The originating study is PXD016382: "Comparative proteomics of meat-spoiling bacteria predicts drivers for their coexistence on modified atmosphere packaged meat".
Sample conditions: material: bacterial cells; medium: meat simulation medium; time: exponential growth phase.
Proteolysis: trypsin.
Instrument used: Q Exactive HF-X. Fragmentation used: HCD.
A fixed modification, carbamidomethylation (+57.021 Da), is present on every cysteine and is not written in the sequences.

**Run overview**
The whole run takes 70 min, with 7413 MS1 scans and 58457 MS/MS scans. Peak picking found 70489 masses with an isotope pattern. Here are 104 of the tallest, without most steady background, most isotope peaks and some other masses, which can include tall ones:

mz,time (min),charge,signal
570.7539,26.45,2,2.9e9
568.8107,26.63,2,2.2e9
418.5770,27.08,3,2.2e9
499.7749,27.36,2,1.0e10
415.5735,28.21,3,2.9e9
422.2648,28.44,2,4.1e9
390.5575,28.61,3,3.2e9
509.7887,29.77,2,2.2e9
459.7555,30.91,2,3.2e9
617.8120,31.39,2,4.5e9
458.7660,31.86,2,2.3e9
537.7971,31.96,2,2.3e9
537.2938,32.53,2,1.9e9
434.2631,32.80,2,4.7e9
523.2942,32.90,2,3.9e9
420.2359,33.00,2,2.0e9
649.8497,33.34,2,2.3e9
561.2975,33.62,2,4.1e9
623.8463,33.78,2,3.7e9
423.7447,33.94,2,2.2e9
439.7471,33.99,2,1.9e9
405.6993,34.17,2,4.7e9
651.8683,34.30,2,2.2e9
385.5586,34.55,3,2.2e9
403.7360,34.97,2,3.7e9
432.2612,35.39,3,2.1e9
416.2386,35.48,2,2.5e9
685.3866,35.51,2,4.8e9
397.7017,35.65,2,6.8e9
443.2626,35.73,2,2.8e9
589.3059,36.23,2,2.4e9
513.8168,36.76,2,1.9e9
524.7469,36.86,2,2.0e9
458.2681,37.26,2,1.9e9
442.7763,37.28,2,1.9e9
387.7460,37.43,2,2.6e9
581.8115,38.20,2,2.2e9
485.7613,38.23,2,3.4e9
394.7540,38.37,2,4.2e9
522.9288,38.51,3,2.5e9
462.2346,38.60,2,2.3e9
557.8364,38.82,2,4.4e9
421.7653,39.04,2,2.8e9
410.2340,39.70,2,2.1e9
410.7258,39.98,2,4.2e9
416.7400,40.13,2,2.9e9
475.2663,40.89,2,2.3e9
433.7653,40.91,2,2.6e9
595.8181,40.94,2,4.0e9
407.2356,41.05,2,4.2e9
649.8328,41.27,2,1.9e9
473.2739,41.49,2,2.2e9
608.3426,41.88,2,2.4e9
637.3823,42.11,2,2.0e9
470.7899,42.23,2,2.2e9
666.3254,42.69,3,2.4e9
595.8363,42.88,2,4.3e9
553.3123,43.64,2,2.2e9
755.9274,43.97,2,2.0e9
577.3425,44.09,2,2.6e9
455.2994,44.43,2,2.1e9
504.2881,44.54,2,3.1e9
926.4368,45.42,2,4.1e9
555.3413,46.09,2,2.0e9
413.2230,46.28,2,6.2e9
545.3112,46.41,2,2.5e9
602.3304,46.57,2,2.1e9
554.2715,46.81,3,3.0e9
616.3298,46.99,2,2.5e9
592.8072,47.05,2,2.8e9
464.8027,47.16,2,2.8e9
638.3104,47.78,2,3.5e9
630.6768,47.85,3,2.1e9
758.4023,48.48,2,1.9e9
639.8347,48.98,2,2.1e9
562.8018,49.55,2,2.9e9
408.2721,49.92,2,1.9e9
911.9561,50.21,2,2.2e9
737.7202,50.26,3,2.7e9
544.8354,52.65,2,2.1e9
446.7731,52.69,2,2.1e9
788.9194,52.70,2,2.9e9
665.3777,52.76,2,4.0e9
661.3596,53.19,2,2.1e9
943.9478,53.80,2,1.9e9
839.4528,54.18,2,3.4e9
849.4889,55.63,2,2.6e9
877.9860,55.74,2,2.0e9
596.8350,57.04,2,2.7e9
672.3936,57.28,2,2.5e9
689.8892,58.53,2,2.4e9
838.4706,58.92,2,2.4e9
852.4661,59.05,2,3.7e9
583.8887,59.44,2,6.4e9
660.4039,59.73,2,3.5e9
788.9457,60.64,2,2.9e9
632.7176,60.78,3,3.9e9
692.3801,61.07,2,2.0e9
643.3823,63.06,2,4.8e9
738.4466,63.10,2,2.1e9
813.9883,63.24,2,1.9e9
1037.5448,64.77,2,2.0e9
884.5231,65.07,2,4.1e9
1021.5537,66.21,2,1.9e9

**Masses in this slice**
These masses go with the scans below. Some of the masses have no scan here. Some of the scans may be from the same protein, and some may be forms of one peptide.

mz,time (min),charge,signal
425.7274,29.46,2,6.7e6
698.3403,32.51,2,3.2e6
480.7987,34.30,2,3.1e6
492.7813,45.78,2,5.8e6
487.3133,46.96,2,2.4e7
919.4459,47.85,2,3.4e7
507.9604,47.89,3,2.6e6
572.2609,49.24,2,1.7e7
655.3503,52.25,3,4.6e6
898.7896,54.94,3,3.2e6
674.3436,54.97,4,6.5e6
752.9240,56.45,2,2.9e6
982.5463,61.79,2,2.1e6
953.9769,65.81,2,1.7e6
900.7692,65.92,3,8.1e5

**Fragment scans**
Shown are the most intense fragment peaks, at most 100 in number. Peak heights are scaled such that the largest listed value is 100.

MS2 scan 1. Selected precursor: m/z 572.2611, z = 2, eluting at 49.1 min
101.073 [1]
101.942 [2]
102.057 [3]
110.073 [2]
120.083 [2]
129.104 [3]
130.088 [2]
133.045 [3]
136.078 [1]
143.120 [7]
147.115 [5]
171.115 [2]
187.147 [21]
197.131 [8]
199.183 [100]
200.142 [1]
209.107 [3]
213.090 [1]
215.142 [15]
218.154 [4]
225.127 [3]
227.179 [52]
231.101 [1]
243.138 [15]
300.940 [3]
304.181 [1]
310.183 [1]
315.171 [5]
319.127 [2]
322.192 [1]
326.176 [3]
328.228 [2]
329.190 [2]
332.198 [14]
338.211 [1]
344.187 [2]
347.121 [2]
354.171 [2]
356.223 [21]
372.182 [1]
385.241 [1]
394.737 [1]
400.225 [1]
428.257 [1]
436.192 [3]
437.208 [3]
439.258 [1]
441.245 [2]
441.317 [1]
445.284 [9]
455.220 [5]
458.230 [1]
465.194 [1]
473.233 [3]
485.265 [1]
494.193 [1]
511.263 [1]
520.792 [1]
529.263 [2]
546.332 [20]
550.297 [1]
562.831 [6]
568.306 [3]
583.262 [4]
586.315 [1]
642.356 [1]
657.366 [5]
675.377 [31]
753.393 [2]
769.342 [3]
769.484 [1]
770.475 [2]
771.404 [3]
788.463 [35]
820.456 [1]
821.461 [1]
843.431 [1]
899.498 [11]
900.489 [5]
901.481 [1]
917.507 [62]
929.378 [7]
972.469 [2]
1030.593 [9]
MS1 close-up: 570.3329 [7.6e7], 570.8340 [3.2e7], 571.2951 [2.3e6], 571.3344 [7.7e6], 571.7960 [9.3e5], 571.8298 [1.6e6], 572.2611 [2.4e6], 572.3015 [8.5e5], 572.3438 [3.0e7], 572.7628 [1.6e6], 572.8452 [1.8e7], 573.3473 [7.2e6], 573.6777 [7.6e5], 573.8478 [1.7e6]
Candidates:
1. TICWFCEK, fairly high
Fragment ions: 102.057 is imm(E); 120.083 is imm(F); 129.104 is y1-H2O; 130.088 is y1-NH3; 133.045 is imm(C(cam)); 147.115 is y1; 187.147 is a2; 197.131 is b2-H2O; 215.142 is b2; 436.192 is y3; 465.194 is y6²⁺; 583.262 is y4; 769.342 is y5; 929.378 is y6
Likely interfering peptide: LLEIETLNAK, charge 2, m/z 572.34; its peaks: 218.154 is y2; 227.179 is b2; 332.198 is y3; 356.223 is b3; 445.284 is y4; 546.332 is y5; 675.377 is y6; 788.463 is y7; 917.507 is y8; 1030.593 is y9

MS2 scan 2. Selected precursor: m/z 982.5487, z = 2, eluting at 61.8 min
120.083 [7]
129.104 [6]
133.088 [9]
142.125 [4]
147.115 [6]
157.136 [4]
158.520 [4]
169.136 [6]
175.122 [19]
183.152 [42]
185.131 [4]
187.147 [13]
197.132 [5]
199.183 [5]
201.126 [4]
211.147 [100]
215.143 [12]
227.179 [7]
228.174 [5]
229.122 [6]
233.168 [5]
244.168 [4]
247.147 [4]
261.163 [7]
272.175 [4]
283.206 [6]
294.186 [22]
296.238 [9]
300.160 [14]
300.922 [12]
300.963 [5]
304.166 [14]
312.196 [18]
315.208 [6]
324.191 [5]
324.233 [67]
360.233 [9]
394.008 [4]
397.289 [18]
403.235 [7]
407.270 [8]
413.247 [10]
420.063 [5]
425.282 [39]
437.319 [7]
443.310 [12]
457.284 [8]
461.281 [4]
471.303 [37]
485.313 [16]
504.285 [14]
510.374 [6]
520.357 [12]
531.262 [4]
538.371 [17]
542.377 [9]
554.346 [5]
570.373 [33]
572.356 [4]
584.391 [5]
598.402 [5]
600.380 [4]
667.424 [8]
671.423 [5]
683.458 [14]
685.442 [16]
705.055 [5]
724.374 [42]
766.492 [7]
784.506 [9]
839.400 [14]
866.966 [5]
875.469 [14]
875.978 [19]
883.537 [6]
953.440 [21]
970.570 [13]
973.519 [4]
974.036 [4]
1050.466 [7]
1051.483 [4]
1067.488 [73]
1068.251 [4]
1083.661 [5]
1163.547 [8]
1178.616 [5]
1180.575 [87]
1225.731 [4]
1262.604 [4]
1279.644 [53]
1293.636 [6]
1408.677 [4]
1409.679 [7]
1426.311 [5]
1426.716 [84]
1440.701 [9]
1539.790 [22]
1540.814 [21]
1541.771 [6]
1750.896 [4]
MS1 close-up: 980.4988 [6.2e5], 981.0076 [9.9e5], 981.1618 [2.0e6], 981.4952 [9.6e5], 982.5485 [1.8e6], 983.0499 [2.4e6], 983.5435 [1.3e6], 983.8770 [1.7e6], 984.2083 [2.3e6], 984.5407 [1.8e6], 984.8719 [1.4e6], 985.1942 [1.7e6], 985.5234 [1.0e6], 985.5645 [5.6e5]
Candidates:
1. LTPLIFVINNN(+0.98)GYTVER, high
Fragment ions: 120.083 is imm(F); 175.122 is y1; 183.152 is internal-PL-CO; 187.147 is a2; 197.132 is b2-H2O; 199.183 is internal-LI-CO; 201.126 is internal-TV; 211.147 is internal-PL; 215.143 is b2; 227.179 is internal-LI; 229.122 is internal-VE; 233.168 is internal-IF-CO; 247.147 is internal-FV; 261.163 is internal-IF; 294.186 is b3-H2O; 304.166 is y2; 312.196 is b3; 324.233 is internal-PLI; 360.233 is internal-IFV; 397.289 is a4; 403.235 is y3; 407.270 is b4-H2O; 425.282 is b4; 471.303 is internal-PLIF; 504.285 is y4; 510.374 is a5; 520.357 is b5-H2O; 538.371 is b5; 570.373 is internal-PLIFV; 667.424 is b6-H2O; 683.458 is internal-PLIFVI; 685.442 is b6; 724.374 is y6; 766.492 is b7-H2O; 784.506 is b7; 839.400 is y7; 866.966 is y15-NH3²⁺; 875.469 is y15²⁺; 875.978 is y15²⁺+i; 953.440 is y8; 974.036 is parent-NH3²⁺; 1050.466 is y9-NH3; 1067.488 is y9; 1163.547 is y10-NH3; 1180.575 is y10; 1279.644 is y11; 1409.679 is y12-NH3; 1426.716 is y12; 1539.790 is y13

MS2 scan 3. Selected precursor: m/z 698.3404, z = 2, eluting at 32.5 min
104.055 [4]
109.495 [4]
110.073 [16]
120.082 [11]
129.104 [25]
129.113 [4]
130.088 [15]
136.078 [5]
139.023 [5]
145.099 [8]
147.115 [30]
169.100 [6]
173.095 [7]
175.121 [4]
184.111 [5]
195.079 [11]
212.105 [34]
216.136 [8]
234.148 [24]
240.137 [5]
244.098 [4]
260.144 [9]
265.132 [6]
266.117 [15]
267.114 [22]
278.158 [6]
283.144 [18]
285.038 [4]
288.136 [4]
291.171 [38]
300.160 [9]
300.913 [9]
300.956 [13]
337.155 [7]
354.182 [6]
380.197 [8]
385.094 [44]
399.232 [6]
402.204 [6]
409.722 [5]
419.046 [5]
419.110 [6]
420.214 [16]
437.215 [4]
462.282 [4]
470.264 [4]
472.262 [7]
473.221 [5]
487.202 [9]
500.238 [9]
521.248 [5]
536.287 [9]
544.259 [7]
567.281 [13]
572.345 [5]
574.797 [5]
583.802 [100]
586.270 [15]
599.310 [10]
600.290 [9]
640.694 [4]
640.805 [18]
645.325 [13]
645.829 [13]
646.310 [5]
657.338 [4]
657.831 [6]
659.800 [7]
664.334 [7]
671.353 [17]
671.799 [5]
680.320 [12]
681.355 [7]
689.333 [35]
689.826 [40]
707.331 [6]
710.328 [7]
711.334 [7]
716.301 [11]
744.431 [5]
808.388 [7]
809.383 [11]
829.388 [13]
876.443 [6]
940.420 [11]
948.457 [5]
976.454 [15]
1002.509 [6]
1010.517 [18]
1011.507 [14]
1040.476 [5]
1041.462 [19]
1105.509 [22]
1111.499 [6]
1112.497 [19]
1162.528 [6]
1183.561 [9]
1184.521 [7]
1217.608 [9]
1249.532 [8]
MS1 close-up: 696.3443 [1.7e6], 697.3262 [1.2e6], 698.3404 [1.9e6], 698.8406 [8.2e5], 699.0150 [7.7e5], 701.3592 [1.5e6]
Candidates:
1. NDSRNELFEGSK, high
Fragment ions: 120.082 is imm(F); 129.104 is y1-H2O; 130.088 is y1-NH3; 147.115 is y1; 216.136 is y2-H2O; 234.148 is y2; 291.171 is y3; 402.204 is y4-H2O; 420.214 is y4; 473.221 is b4; 544.259 is b9-H2O²⁺; 567.281 is y5; 574.797 is y10-H2O²⁺; 583.802 is y10²⁺; 689.333 is parent-H2O²⁺; 689.826 is parent-NH3²⁺; 716.301 is b6; 829.388 is b7; 976.454 is b8; 1105.509 is b9; 1162.528 is b10
Likely interfering peptide: NPAATMTYHEMK, charge 2, m/z 697.33; its peaks: 212.105 is b2; 278.158 is y2; 283.144 is b3; 354.182 is b4; 586.270 is b6; 707.331 is y5; 1111.499 is y9

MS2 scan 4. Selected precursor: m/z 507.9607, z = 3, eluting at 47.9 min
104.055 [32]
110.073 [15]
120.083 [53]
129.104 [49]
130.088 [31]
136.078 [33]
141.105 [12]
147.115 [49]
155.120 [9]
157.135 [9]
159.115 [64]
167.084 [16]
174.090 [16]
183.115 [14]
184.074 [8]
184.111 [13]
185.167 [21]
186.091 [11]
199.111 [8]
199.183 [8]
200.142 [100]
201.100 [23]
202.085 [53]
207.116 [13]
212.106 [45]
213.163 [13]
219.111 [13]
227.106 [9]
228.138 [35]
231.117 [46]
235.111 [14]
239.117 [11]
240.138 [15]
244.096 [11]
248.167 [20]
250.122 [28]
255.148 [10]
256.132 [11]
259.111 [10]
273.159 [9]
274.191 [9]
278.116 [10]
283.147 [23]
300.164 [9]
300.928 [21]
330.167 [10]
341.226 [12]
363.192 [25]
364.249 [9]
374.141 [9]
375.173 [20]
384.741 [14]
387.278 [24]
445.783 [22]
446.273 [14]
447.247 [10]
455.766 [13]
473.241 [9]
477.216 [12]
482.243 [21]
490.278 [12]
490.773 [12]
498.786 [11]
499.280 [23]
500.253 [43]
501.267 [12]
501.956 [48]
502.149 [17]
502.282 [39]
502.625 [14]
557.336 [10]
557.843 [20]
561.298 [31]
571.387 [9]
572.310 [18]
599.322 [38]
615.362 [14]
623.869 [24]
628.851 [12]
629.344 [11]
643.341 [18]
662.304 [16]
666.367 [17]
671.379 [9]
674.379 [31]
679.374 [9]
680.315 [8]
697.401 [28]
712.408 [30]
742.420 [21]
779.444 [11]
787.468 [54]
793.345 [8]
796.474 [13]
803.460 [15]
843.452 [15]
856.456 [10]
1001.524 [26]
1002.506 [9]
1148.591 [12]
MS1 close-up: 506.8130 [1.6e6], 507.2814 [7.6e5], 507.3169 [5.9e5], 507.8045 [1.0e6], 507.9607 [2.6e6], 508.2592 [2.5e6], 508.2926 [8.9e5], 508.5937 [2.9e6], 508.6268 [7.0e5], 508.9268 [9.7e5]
Candidates:
1. QFDQLYRPILTK, high
Fragment ions: 120.083 is imm(F); 129.104 is y1-H2O; 130.088 is y1-NH3; 136.078 is imm(Y); 147.115 is y1; 248.167 is y2; 259.111 is b2-NH3; 364.249 is y6²⁺; 374.141 is b3-NH3; 445.783 is y7²⁺; 501.956 is parent-H2O³⁺; 502.282 is parent-NH3³⁺; 557.843 is y9-NH3²⁺; 571.387 is y5; 572.310 is b9-H2O²⁺; 615.362 is y10-NH3²⁺; 623.869 is y10²⁺; 628.851 is b10-H2O²⁺; 629.344 is b10-NH3²⁺; 679.374 is b11-H2O²⁺; 697.401 is y11²⁺

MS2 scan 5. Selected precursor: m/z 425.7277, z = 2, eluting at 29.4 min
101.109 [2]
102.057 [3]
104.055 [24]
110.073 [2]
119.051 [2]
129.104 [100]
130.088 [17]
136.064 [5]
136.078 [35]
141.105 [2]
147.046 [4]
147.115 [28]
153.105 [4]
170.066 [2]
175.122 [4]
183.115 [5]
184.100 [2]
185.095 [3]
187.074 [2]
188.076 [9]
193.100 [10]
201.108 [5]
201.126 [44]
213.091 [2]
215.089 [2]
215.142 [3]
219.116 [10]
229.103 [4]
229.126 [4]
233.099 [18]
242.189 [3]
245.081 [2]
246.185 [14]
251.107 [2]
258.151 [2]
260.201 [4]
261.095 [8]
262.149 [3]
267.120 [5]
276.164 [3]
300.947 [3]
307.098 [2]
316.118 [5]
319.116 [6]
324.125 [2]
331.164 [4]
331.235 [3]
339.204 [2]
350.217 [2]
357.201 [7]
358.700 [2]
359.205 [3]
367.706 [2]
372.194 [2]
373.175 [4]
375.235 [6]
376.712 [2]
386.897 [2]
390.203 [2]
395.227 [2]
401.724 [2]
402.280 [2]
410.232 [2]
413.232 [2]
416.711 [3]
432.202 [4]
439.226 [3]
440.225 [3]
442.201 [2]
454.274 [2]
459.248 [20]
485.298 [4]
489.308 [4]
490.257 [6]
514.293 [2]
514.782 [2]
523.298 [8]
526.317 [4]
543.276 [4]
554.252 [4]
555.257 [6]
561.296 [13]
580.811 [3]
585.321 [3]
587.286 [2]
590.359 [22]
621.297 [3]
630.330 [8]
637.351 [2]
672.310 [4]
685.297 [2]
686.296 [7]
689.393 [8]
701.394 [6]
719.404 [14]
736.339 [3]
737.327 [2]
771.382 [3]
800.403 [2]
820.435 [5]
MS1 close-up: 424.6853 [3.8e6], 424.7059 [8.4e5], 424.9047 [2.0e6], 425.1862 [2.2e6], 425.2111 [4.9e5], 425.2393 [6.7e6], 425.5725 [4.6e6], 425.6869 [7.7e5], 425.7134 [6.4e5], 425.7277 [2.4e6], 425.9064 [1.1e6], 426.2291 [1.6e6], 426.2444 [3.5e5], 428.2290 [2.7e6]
Candidates:
1. METSAALK, high
Fragment ions: 101.109 is imm(K); 102.057 is imm(E); 104.055 is imm(M); 129.104 is y1-H2O; 130.088 is y1-NH3; 147.115 is y1; 233.099 is a2; 242.189 is y2-H2O; 260.201 is y2; 261.095 is b2; 331.164 is internal-TSAA; 331.235 is y3; 402.280 is y4; 489.308 is y5; 590.359 is y6; 701.394 is y7-H2O; 719.404 is y7

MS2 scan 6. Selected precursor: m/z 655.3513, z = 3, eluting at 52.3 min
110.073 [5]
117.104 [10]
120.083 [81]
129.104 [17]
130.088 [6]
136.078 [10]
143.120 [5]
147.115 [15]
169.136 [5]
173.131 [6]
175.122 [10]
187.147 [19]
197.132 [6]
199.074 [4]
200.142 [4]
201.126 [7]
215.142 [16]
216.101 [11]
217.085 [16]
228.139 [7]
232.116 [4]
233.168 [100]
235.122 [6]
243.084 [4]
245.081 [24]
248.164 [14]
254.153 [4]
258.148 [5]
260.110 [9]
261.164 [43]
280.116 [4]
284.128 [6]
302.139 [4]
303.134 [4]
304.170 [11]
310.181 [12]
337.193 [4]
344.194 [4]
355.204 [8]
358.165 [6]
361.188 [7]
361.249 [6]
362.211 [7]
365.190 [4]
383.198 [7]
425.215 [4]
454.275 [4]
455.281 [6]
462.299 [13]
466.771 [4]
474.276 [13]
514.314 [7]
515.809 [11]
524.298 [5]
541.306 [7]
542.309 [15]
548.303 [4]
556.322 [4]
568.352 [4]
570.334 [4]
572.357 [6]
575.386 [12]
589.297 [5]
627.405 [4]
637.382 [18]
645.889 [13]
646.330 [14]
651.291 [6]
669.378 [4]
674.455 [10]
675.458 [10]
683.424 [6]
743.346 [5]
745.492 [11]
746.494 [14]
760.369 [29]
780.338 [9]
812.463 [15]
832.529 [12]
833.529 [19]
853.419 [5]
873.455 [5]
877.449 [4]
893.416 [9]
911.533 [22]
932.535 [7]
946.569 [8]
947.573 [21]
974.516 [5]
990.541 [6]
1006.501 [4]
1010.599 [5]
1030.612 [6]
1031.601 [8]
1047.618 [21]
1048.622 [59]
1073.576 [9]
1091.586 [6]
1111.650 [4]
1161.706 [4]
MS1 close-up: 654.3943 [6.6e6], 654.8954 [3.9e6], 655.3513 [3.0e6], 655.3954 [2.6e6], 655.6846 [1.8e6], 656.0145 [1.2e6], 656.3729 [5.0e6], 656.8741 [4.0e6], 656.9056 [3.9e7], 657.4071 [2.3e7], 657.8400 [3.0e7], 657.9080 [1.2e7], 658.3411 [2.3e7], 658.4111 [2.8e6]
Candidates:
1. DEIAPHTLLTINGDIADR, fairly high
Fragment ions: 110.073 is imm(H); 175.122 is y1; 217.085 is a2; 245.081 is b2; 358.165 is b3; 361.188 is y3; 474.276 is y4; 589.297 is y5; 646.330 is y6; 743.346 is y7-NH3; 760.369 is y7; 873.455 is y8; 877.449 is b8; 990.541 is b9; 1073.576 is b10-H2O; 1091.586 is b10
Likely interfering peptide: FLTNSAVLTITK, charge 2, m/z 654.39; its peaks: 147.115 is y1; 248.164 is y2; 261.164 is b2; 361.249 is y3; 362.211 is b3; 462.299 is y4; 575.386 is y5; 674.455 is y6; 745.492 is y7; 832.529 is y8; 946.569 is y9; 1047.618 is y10

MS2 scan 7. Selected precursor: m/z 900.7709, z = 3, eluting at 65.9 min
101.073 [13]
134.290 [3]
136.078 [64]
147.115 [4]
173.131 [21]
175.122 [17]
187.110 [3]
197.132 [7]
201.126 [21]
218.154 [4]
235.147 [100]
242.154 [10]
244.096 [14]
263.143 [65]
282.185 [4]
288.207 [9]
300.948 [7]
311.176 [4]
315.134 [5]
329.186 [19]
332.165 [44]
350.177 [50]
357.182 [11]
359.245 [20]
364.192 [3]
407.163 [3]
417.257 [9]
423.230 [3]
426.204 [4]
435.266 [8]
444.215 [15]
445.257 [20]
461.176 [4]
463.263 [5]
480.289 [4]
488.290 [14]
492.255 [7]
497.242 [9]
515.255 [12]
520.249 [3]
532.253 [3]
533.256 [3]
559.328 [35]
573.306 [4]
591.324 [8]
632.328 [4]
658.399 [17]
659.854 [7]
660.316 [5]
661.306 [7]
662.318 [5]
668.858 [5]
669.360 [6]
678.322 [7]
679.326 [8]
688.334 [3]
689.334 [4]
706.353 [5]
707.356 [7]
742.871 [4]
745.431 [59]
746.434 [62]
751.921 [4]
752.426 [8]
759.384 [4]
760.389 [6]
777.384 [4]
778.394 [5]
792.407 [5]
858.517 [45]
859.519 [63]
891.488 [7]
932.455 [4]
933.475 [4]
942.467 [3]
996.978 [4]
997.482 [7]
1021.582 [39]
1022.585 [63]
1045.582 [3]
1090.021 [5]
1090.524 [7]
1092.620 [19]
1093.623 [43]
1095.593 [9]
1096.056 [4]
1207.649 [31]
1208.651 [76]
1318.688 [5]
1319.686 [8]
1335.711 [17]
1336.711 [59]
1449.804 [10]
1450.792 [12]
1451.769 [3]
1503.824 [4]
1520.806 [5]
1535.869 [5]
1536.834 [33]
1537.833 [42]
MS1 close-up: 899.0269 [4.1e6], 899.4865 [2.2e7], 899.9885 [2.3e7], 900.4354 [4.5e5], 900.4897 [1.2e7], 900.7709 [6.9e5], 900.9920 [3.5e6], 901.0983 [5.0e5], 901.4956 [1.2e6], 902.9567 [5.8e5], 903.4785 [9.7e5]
Candidates:
1. AGLDYWESVNLSMHDSLDELFEK with an M+2 precursor, very low
Fragment ions: 101.073 is a2; 136.078 is imm(Y); 147.115 is y1; 242.154 is b3; 329.186 is a4; 357.182 is b4; 423.230 is y3; 492.255 is a5; 520.249 is b5; 932.455 is y16²⁺; 996.978 is y17²⁺; 997.482 is y17²⁺+i; 1090.021 is y18²⁺; 1090.524 is y18²⁺+i

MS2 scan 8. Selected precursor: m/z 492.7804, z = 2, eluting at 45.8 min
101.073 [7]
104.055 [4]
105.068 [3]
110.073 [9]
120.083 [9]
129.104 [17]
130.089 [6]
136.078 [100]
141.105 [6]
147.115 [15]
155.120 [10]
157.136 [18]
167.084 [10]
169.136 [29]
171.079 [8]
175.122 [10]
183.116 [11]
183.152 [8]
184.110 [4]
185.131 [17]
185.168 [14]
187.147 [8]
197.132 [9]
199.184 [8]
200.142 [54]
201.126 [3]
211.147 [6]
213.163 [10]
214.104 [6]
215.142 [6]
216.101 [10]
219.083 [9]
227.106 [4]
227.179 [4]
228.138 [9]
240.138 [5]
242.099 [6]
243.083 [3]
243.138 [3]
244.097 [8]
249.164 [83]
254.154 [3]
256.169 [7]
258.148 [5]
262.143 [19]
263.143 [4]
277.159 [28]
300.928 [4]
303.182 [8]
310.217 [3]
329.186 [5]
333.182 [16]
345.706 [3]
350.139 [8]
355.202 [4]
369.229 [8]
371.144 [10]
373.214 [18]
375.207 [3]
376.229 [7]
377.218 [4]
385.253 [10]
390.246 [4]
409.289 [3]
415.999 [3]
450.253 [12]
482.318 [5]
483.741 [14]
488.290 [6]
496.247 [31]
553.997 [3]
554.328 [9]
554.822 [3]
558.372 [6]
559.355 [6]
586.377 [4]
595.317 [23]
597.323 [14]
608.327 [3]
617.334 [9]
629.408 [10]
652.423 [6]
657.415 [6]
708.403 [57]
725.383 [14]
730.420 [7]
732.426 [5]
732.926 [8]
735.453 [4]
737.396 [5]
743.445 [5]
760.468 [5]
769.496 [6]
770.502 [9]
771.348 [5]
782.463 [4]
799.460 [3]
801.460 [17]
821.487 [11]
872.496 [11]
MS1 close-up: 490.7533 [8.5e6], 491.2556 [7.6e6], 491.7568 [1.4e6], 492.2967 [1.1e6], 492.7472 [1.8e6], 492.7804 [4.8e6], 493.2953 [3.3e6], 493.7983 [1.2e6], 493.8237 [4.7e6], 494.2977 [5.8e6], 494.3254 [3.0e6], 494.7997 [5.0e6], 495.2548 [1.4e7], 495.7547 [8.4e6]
Candidates:
1. YLLVYADK, high
Fragment ions: 129.104 is y1-H2O; 130.089 is y1-NH3; 136.078 is imm(Y); 147.115 is y1; 249.164 is a2; 262.143 is y2; 277.159 is b2; 333.182 is y3; 350.139 is internal-YAD; 376.229 is internal-LVY; 390.246 is b3; 496.247 is y4; 595.317 is y5; 708.403 is y6; 821.487 is y7
Likely interfering peptide: IAALELAER, charge 2, m/z 493.29; its peaks: 175.122 is y1; 185.131 is b2; 256.169 is b3; 375.207 is y3; 488.290 is y4; 617.334 is y5; 730.420 is y6; 801.460 is y7; 872.496 is y8

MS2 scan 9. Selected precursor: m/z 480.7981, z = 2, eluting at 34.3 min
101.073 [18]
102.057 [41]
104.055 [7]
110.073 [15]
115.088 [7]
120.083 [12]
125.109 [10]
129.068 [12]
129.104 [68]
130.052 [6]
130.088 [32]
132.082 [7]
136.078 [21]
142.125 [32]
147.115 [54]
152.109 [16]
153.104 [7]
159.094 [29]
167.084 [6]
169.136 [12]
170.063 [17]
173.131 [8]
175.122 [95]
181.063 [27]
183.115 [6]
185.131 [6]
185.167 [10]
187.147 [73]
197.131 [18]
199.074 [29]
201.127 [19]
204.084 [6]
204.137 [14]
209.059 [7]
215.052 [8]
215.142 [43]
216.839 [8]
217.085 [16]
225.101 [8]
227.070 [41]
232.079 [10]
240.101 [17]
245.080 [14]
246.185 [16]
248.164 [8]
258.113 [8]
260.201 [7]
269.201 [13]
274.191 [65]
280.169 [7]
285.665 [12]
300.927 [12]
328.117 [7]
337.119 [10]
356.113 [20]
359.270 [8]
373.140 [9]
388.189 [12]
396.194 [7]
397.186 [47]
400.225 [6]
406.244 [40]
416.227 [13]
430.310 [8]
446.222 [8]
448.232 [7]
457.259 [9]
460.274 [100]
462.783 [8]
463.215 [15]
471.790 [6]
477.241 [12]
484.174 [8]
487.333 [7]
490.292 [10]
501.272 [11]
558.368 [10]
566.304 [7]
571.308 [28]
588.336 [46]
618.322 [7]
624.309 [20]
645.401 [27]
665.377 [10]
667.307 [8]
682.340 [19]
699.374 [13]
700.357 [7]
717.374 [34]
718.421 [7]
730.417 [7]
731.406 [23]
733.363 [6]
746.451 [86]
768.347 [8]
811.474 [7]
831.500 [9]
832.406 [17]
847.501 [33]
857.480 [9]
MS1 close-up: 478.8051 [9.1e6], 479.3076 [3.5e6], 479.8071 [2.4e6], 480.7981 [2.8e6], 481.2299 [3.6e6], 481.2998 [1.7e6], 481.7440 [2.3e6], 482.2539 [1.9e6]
Candidates:
1. LTTSQALVK, high
Fragment ions: 101.073 is imm(Q); 129.104 is y1-H2O; 130.088 is y1-NH3; 147.115 is y1; 187.147 is a2; 197.131 is b2-H2O; 215.142 is b2; 246.185 is y2; 359.270 is y3; 388.189 is internal-TSQA; 400.225 is internal-SQAL; 430.310 is y4; 471.790 is parent-H2O²⁺; 558.368 is y5; 645.401 is y6; 746.451 is y7; 847.501 is y8

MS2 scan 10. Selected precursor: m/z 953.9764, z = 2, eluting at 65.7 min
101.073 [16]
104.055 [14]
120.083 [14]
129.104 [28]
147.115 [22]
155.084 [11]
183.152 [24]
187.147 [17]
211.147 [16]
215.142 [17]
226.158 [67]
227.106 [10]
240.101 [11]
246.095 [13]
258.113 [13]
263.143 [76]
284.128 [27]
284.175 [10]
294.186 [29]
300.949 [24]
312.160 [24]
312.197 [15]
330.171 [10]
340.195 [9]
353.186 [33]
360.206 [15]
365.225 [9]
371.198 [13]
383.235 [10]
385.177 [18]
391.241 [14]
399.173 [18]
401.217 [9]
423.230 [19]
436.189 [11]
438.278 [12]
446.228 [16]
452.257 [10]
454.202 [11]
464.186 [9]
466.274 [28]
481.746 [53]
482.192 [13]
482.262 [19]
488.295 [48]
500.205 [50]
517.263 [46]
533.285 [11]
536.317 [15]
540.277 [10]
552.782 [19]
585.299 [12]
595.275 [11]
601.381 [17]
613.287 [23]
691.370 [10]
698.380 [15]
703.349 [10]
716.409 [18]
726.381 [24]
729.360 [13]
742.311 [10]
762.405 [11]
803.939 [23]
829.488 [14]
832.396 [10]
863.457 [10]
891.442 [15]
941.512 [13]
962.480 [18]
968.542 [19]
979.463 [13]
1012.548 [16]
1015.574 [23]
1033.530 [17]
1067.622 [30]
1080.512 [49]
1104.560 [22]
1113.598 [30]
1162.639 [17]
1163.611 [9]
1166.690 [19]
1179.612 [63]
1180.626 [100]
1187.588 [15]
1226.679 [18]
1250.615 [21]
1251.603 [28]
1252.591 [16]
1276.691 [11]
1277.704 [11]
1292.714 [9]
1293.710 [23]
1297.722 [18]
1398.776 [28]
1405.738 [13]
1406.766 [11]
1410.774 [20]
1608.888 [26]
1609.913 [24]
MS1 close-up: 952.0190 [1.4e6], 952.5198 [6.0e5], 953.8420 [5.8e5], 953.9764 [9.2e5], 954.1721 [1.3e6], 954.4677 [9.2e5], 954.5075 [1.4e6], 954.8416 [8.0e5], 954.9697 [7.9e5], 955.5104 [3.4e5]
Candidates:
1. MNQQENFWLDLPKPF, high
Fragment ions: 101.073 is imm(Q); 104.055 is imm(M); 120.083 is imm(F); 246.095 is b2; 263.143 is y2; 391.241 is y3; 488.295 is y4; 601.381 is y5; 716.409 is y6; 829.488 is y7; 1015.574 is y8; 1162.639 is y9; 1276.691 is y10; 1277.704 is y10+i; 1405.738 is y11

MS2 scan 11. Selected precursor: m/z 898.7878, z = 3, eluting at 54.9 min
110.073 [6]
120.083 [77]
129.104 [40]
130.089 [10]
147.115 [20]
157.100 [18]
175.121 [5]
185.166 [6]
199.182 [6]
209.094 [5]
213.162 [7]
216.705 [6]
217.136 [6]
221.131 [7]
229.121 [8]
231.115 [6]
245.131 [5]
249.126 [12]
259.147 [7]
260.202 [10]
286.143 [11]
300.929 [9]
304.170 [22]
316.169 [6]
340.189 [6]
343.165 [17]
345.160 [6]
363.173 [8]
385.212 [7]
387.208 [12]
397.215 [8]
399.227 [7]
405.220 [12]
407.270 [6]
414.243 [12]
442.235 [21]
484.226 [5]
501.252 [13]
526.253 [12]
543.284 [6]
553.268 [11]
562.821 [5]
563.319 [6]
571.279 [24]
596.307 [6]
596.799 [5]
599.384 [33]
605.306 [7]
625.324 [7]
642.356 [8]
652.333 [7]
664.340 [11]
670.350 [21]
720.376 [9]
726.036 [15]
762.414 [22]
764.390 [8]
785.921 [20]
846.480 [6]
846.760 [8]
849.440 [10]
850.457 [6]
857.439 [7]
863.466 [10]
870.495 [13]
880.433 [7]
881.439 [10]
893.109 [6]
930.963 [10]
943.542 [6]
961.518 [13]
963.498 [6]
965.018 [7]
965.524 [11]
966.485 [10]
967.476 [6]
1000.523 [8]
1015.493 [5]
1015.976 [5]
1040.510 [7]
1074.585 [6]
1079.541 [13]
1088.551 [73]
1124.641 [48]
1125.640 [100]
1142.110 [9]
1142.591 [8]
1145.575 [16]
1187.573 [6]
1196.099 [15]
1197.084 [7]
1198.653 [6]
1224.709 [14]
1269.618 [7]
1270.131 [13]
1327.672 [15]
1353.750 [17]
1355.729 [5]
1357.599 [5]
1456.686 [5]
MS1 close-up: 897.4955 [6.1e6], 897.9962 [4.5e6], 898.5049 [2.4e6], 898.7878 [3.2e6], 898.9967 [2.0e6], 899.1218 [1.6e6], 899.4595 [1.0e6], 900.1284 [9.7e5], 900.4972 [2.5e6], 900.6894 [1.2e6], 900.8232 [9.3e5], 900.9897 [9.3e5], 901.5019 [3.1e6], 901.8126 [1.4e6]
Candidates:
1. GVFTNPFAFEKEPTEHTPEEFLK, high
Fragment ions: 110.073 is imm(H); 120.083 is imm(F); 129.104 is a2; 130.089 is y1-NH3; 147.115 is y1; 157.100 is b2; 260.202 is y2; 304.170 is b3; 316.169 is internal-PFA; 345.160 is internal-FTN-H2O; 363.173 is internal-FTN; 387.208 is b4-H2O; 405.220 is b4; 407.270 is y3; 501.252 is b5-H2O; 664.340 is y11²⁺; 762.414 is y6; 846.760 is y21³⁺; 857.439 is y14²⁺; 863.466 is y7; 893.109 is parent-NH3³⁺; 930.963 is y15²⁺; 963.498 is b9-H2O; 966.485 is y16²⁺; 1000.523 is y8; 1015.493 is b18²⁺; 1079.541 is y18-H2O²⁺; 1088.551 is y18²⁺; 1145.575 is y19²⁺; 1187.573 is y20-NH3²⁺; 1196.099 is y20²⁺; 1269.618 is y21²⁺; 1327.672 is y11

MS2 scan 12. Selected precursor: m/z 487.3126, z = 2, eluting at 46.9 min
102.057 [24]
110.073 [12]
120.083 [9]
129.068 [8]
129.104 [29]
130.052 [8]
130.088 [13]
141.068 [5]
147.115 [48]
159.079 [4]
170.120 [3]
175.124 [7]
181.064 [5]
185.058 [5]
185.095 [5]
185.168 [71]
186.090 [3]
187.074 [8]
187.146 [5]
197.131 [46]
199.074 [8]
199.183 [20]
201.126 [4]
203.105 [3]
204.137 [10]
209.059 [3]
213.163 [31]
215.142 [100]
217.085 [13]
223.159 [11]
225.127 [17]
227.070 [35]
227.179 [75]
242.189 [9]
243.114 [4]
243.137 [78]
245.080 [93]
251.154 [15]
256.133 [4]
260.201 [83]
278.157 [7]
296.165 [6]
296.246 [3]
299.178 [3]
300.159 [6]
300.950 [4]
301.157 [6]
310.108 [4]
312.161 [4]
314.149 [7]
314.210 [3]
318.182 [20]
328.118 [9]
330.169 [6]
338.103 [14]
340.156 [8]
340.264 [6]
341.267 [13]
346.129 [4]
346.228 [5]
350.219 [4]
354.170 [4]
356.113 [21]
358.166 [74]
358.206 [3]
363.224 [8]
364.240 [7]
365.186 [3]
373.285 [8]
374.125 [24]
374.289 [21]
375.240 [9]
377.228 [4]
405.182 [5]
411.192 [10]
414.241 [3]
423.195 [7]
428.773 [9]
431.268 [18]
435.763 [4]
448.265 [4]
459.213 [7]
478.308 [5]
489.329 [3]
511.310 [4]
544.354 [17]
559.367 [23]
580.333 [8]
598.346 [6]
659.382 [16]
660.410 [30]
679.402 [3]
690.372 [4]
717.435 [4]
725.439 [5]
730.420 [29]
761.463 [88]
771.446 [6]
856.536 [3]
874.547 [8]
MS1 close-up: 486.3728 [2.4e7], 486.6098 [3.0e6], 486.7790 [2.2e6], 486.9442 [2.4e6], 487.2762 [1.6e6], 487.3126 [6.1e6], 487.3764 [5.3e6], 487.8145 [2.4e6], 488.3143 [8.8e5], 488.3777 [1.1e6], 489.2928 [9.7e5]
Candidates:
1. VLTTALSLR, high
Fragment ions: 175.124 is y1; 185.168 is a2; 213.163 is b2; 314.210 is b3; 375.240 is y3; 428.773 is y8-H2O²⁺; 478.308 is parent-H2O²⁺; 559.367 is y5; 660.410 is y6; 761.463 is y7; 856.536 is y8-H2O; 874.547 is y8
Likely interfering peptide: EIADLLNGK, charge 2, m/z 486.78; its peaks: 147.115 is y1; 204.137 is y2; 243.137 is b2; 318.182 is y3; 431.268 is y4; 544.354 is y5; 659.382 is y6; 730.420 is y7

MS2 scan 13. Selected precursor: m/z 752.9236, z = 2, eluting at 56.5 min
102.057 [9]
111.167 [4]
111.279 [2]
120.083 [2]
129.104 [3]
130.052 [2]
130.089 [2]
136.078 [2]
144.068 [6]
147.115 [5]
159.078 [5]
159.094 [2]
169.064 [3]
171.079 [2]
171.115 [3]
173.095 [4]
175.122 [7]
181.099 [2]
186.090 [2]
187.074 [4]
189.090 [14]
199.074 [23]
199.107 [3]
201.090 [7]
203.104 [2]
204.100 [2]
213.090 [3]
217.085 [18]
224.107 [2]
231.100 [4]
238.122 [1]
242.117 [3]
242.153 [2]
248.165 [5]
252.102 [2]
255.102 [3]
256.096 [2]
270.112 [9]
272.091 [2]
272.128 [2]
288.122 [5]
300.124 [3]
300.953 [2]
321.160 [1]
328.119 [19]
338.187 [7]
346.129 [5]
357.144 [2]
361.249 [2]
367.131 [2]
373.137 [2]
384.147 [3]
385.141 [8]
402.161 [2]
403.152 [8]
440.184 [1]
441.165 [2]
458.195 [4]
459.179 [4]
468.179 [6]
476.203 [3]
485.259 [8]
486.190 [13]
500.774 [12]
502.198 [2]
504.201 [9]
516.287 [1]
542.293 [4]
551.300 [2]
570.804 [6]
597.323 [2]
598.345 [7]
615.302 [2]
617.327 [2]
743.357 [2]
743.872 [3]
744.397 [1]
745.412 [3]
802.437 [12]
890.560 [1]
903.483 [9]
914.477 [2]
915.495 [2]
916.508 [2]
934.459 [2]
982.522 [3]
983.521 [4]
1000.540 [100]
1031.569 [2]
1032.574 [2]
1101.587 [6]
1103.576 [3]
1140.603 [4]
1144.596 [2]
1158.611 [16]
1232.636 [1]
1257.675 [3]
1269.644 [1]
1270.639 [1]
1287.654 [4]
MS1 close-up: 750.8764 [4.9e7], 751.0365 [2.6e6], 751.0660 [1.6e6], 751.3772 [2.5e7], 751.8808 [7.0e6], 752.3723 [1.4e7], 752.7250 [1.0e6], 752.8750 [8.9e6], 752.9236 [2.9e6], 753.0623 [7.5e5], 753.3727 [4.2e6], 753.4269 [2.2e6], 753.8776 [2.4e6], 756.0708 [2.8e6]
Candidates:
1. (-17.03)-QFDQLYRPILTK, fairly high
Fragment ions: 120.083 is imm(F); 129.104 is y1-H2O; 130.089 is y1-NH3; 136.078 is imm(Y); 147.115 is y1; 248.165 is y2; 361.249 is y3; 502.198 is b4; 890.560 is y7; 934.459 is b7; 1144.596 is b9; 1257.675 is b10
Likely interfering peptide: DTEGTPTGFLFYR, charge 2, m/z 752.37; its peaks: 175.122 is y1; 217.085 is b2; 338.187 is y2; 346.129 is b3; 403.152 is b4; 485.259 is y3; 504.201 is b5; 598.345 is y4; 745.412 is y5; 802.437 is y6; 903.483 is y7; 1000.540 is y8; 1101.587 is y9; 1158.611 is y10; 1287.654 is y11

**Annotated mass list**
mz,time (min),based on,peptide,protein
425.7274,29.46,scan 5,METSAALK,Alpha-keto-acid decarboxylase (A0A1D2L4T6)
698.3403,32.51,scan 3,NDSRNELFEGSK,tdk
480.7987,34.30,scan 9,LTTSQALVK,iolD
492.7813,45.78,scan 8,YLLVYADK,tdk
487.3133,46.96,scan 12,VLTTALSLR,Alpha-keto-acid decarboxylase (A0A1D2L4T6)
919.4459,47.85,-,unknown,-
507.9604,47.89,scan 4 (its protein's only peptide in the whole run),QFDQLYRPILTK,MarR family transcriptional regulator (A0A1D2KYV2) (rests on one peptide)
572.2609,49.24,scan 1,TICWFCEK,tdk
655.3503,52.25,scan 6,DEIAPHTLLTINGDIADR,dusC
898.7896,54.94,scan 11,GVFTNPFAFEKEPTEHTPEEFLK,dusC
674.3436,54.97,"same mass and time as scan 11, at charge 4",GVFTNPFAFEKEPTEHTPEEFLK,dusC
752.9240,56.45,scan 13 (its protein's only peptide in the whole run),(-17.03)-QFDQLYRPILTK,MarR family transcriptional regulator (A0A1D2KYV2) (rests on one peptide)
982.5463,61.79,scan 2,LTPLIFVINNN(+0.98)GYTVER,Alpha-keto-acid decarboxylase (A0A1D2L4T6)
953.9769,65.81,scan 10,MNQQENFWLDLPKPF,dusC
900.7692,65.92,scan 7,AGLDYWESVNLSMHDSLDELFEK with an M+2 precursor (only a guess),"trmL, if the peptide is right"

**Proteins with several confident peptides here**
- Scans 1, 3 and 8: 3 peptides of Thymidine kinase (tdk, A0A1D2LST0). These scans cover residues 116-135 and 141-148 of its 190 residues.
- Scans 2, 5 and 12: 3 peptides of Alpha-keto-acid decarboxylase (CNY62_05050, A0A1D2L4T6). These scans cover residues 149-157, 332-339 and 447-463 of its 548 residues.
- Scans 6, 10 and 11: 3 peptides of tRNA-dihydrouridine synthase (dusC, A0A1D2KS62). These scans cover residues 1-15, 199-216 and 236-258 of its 325 residues.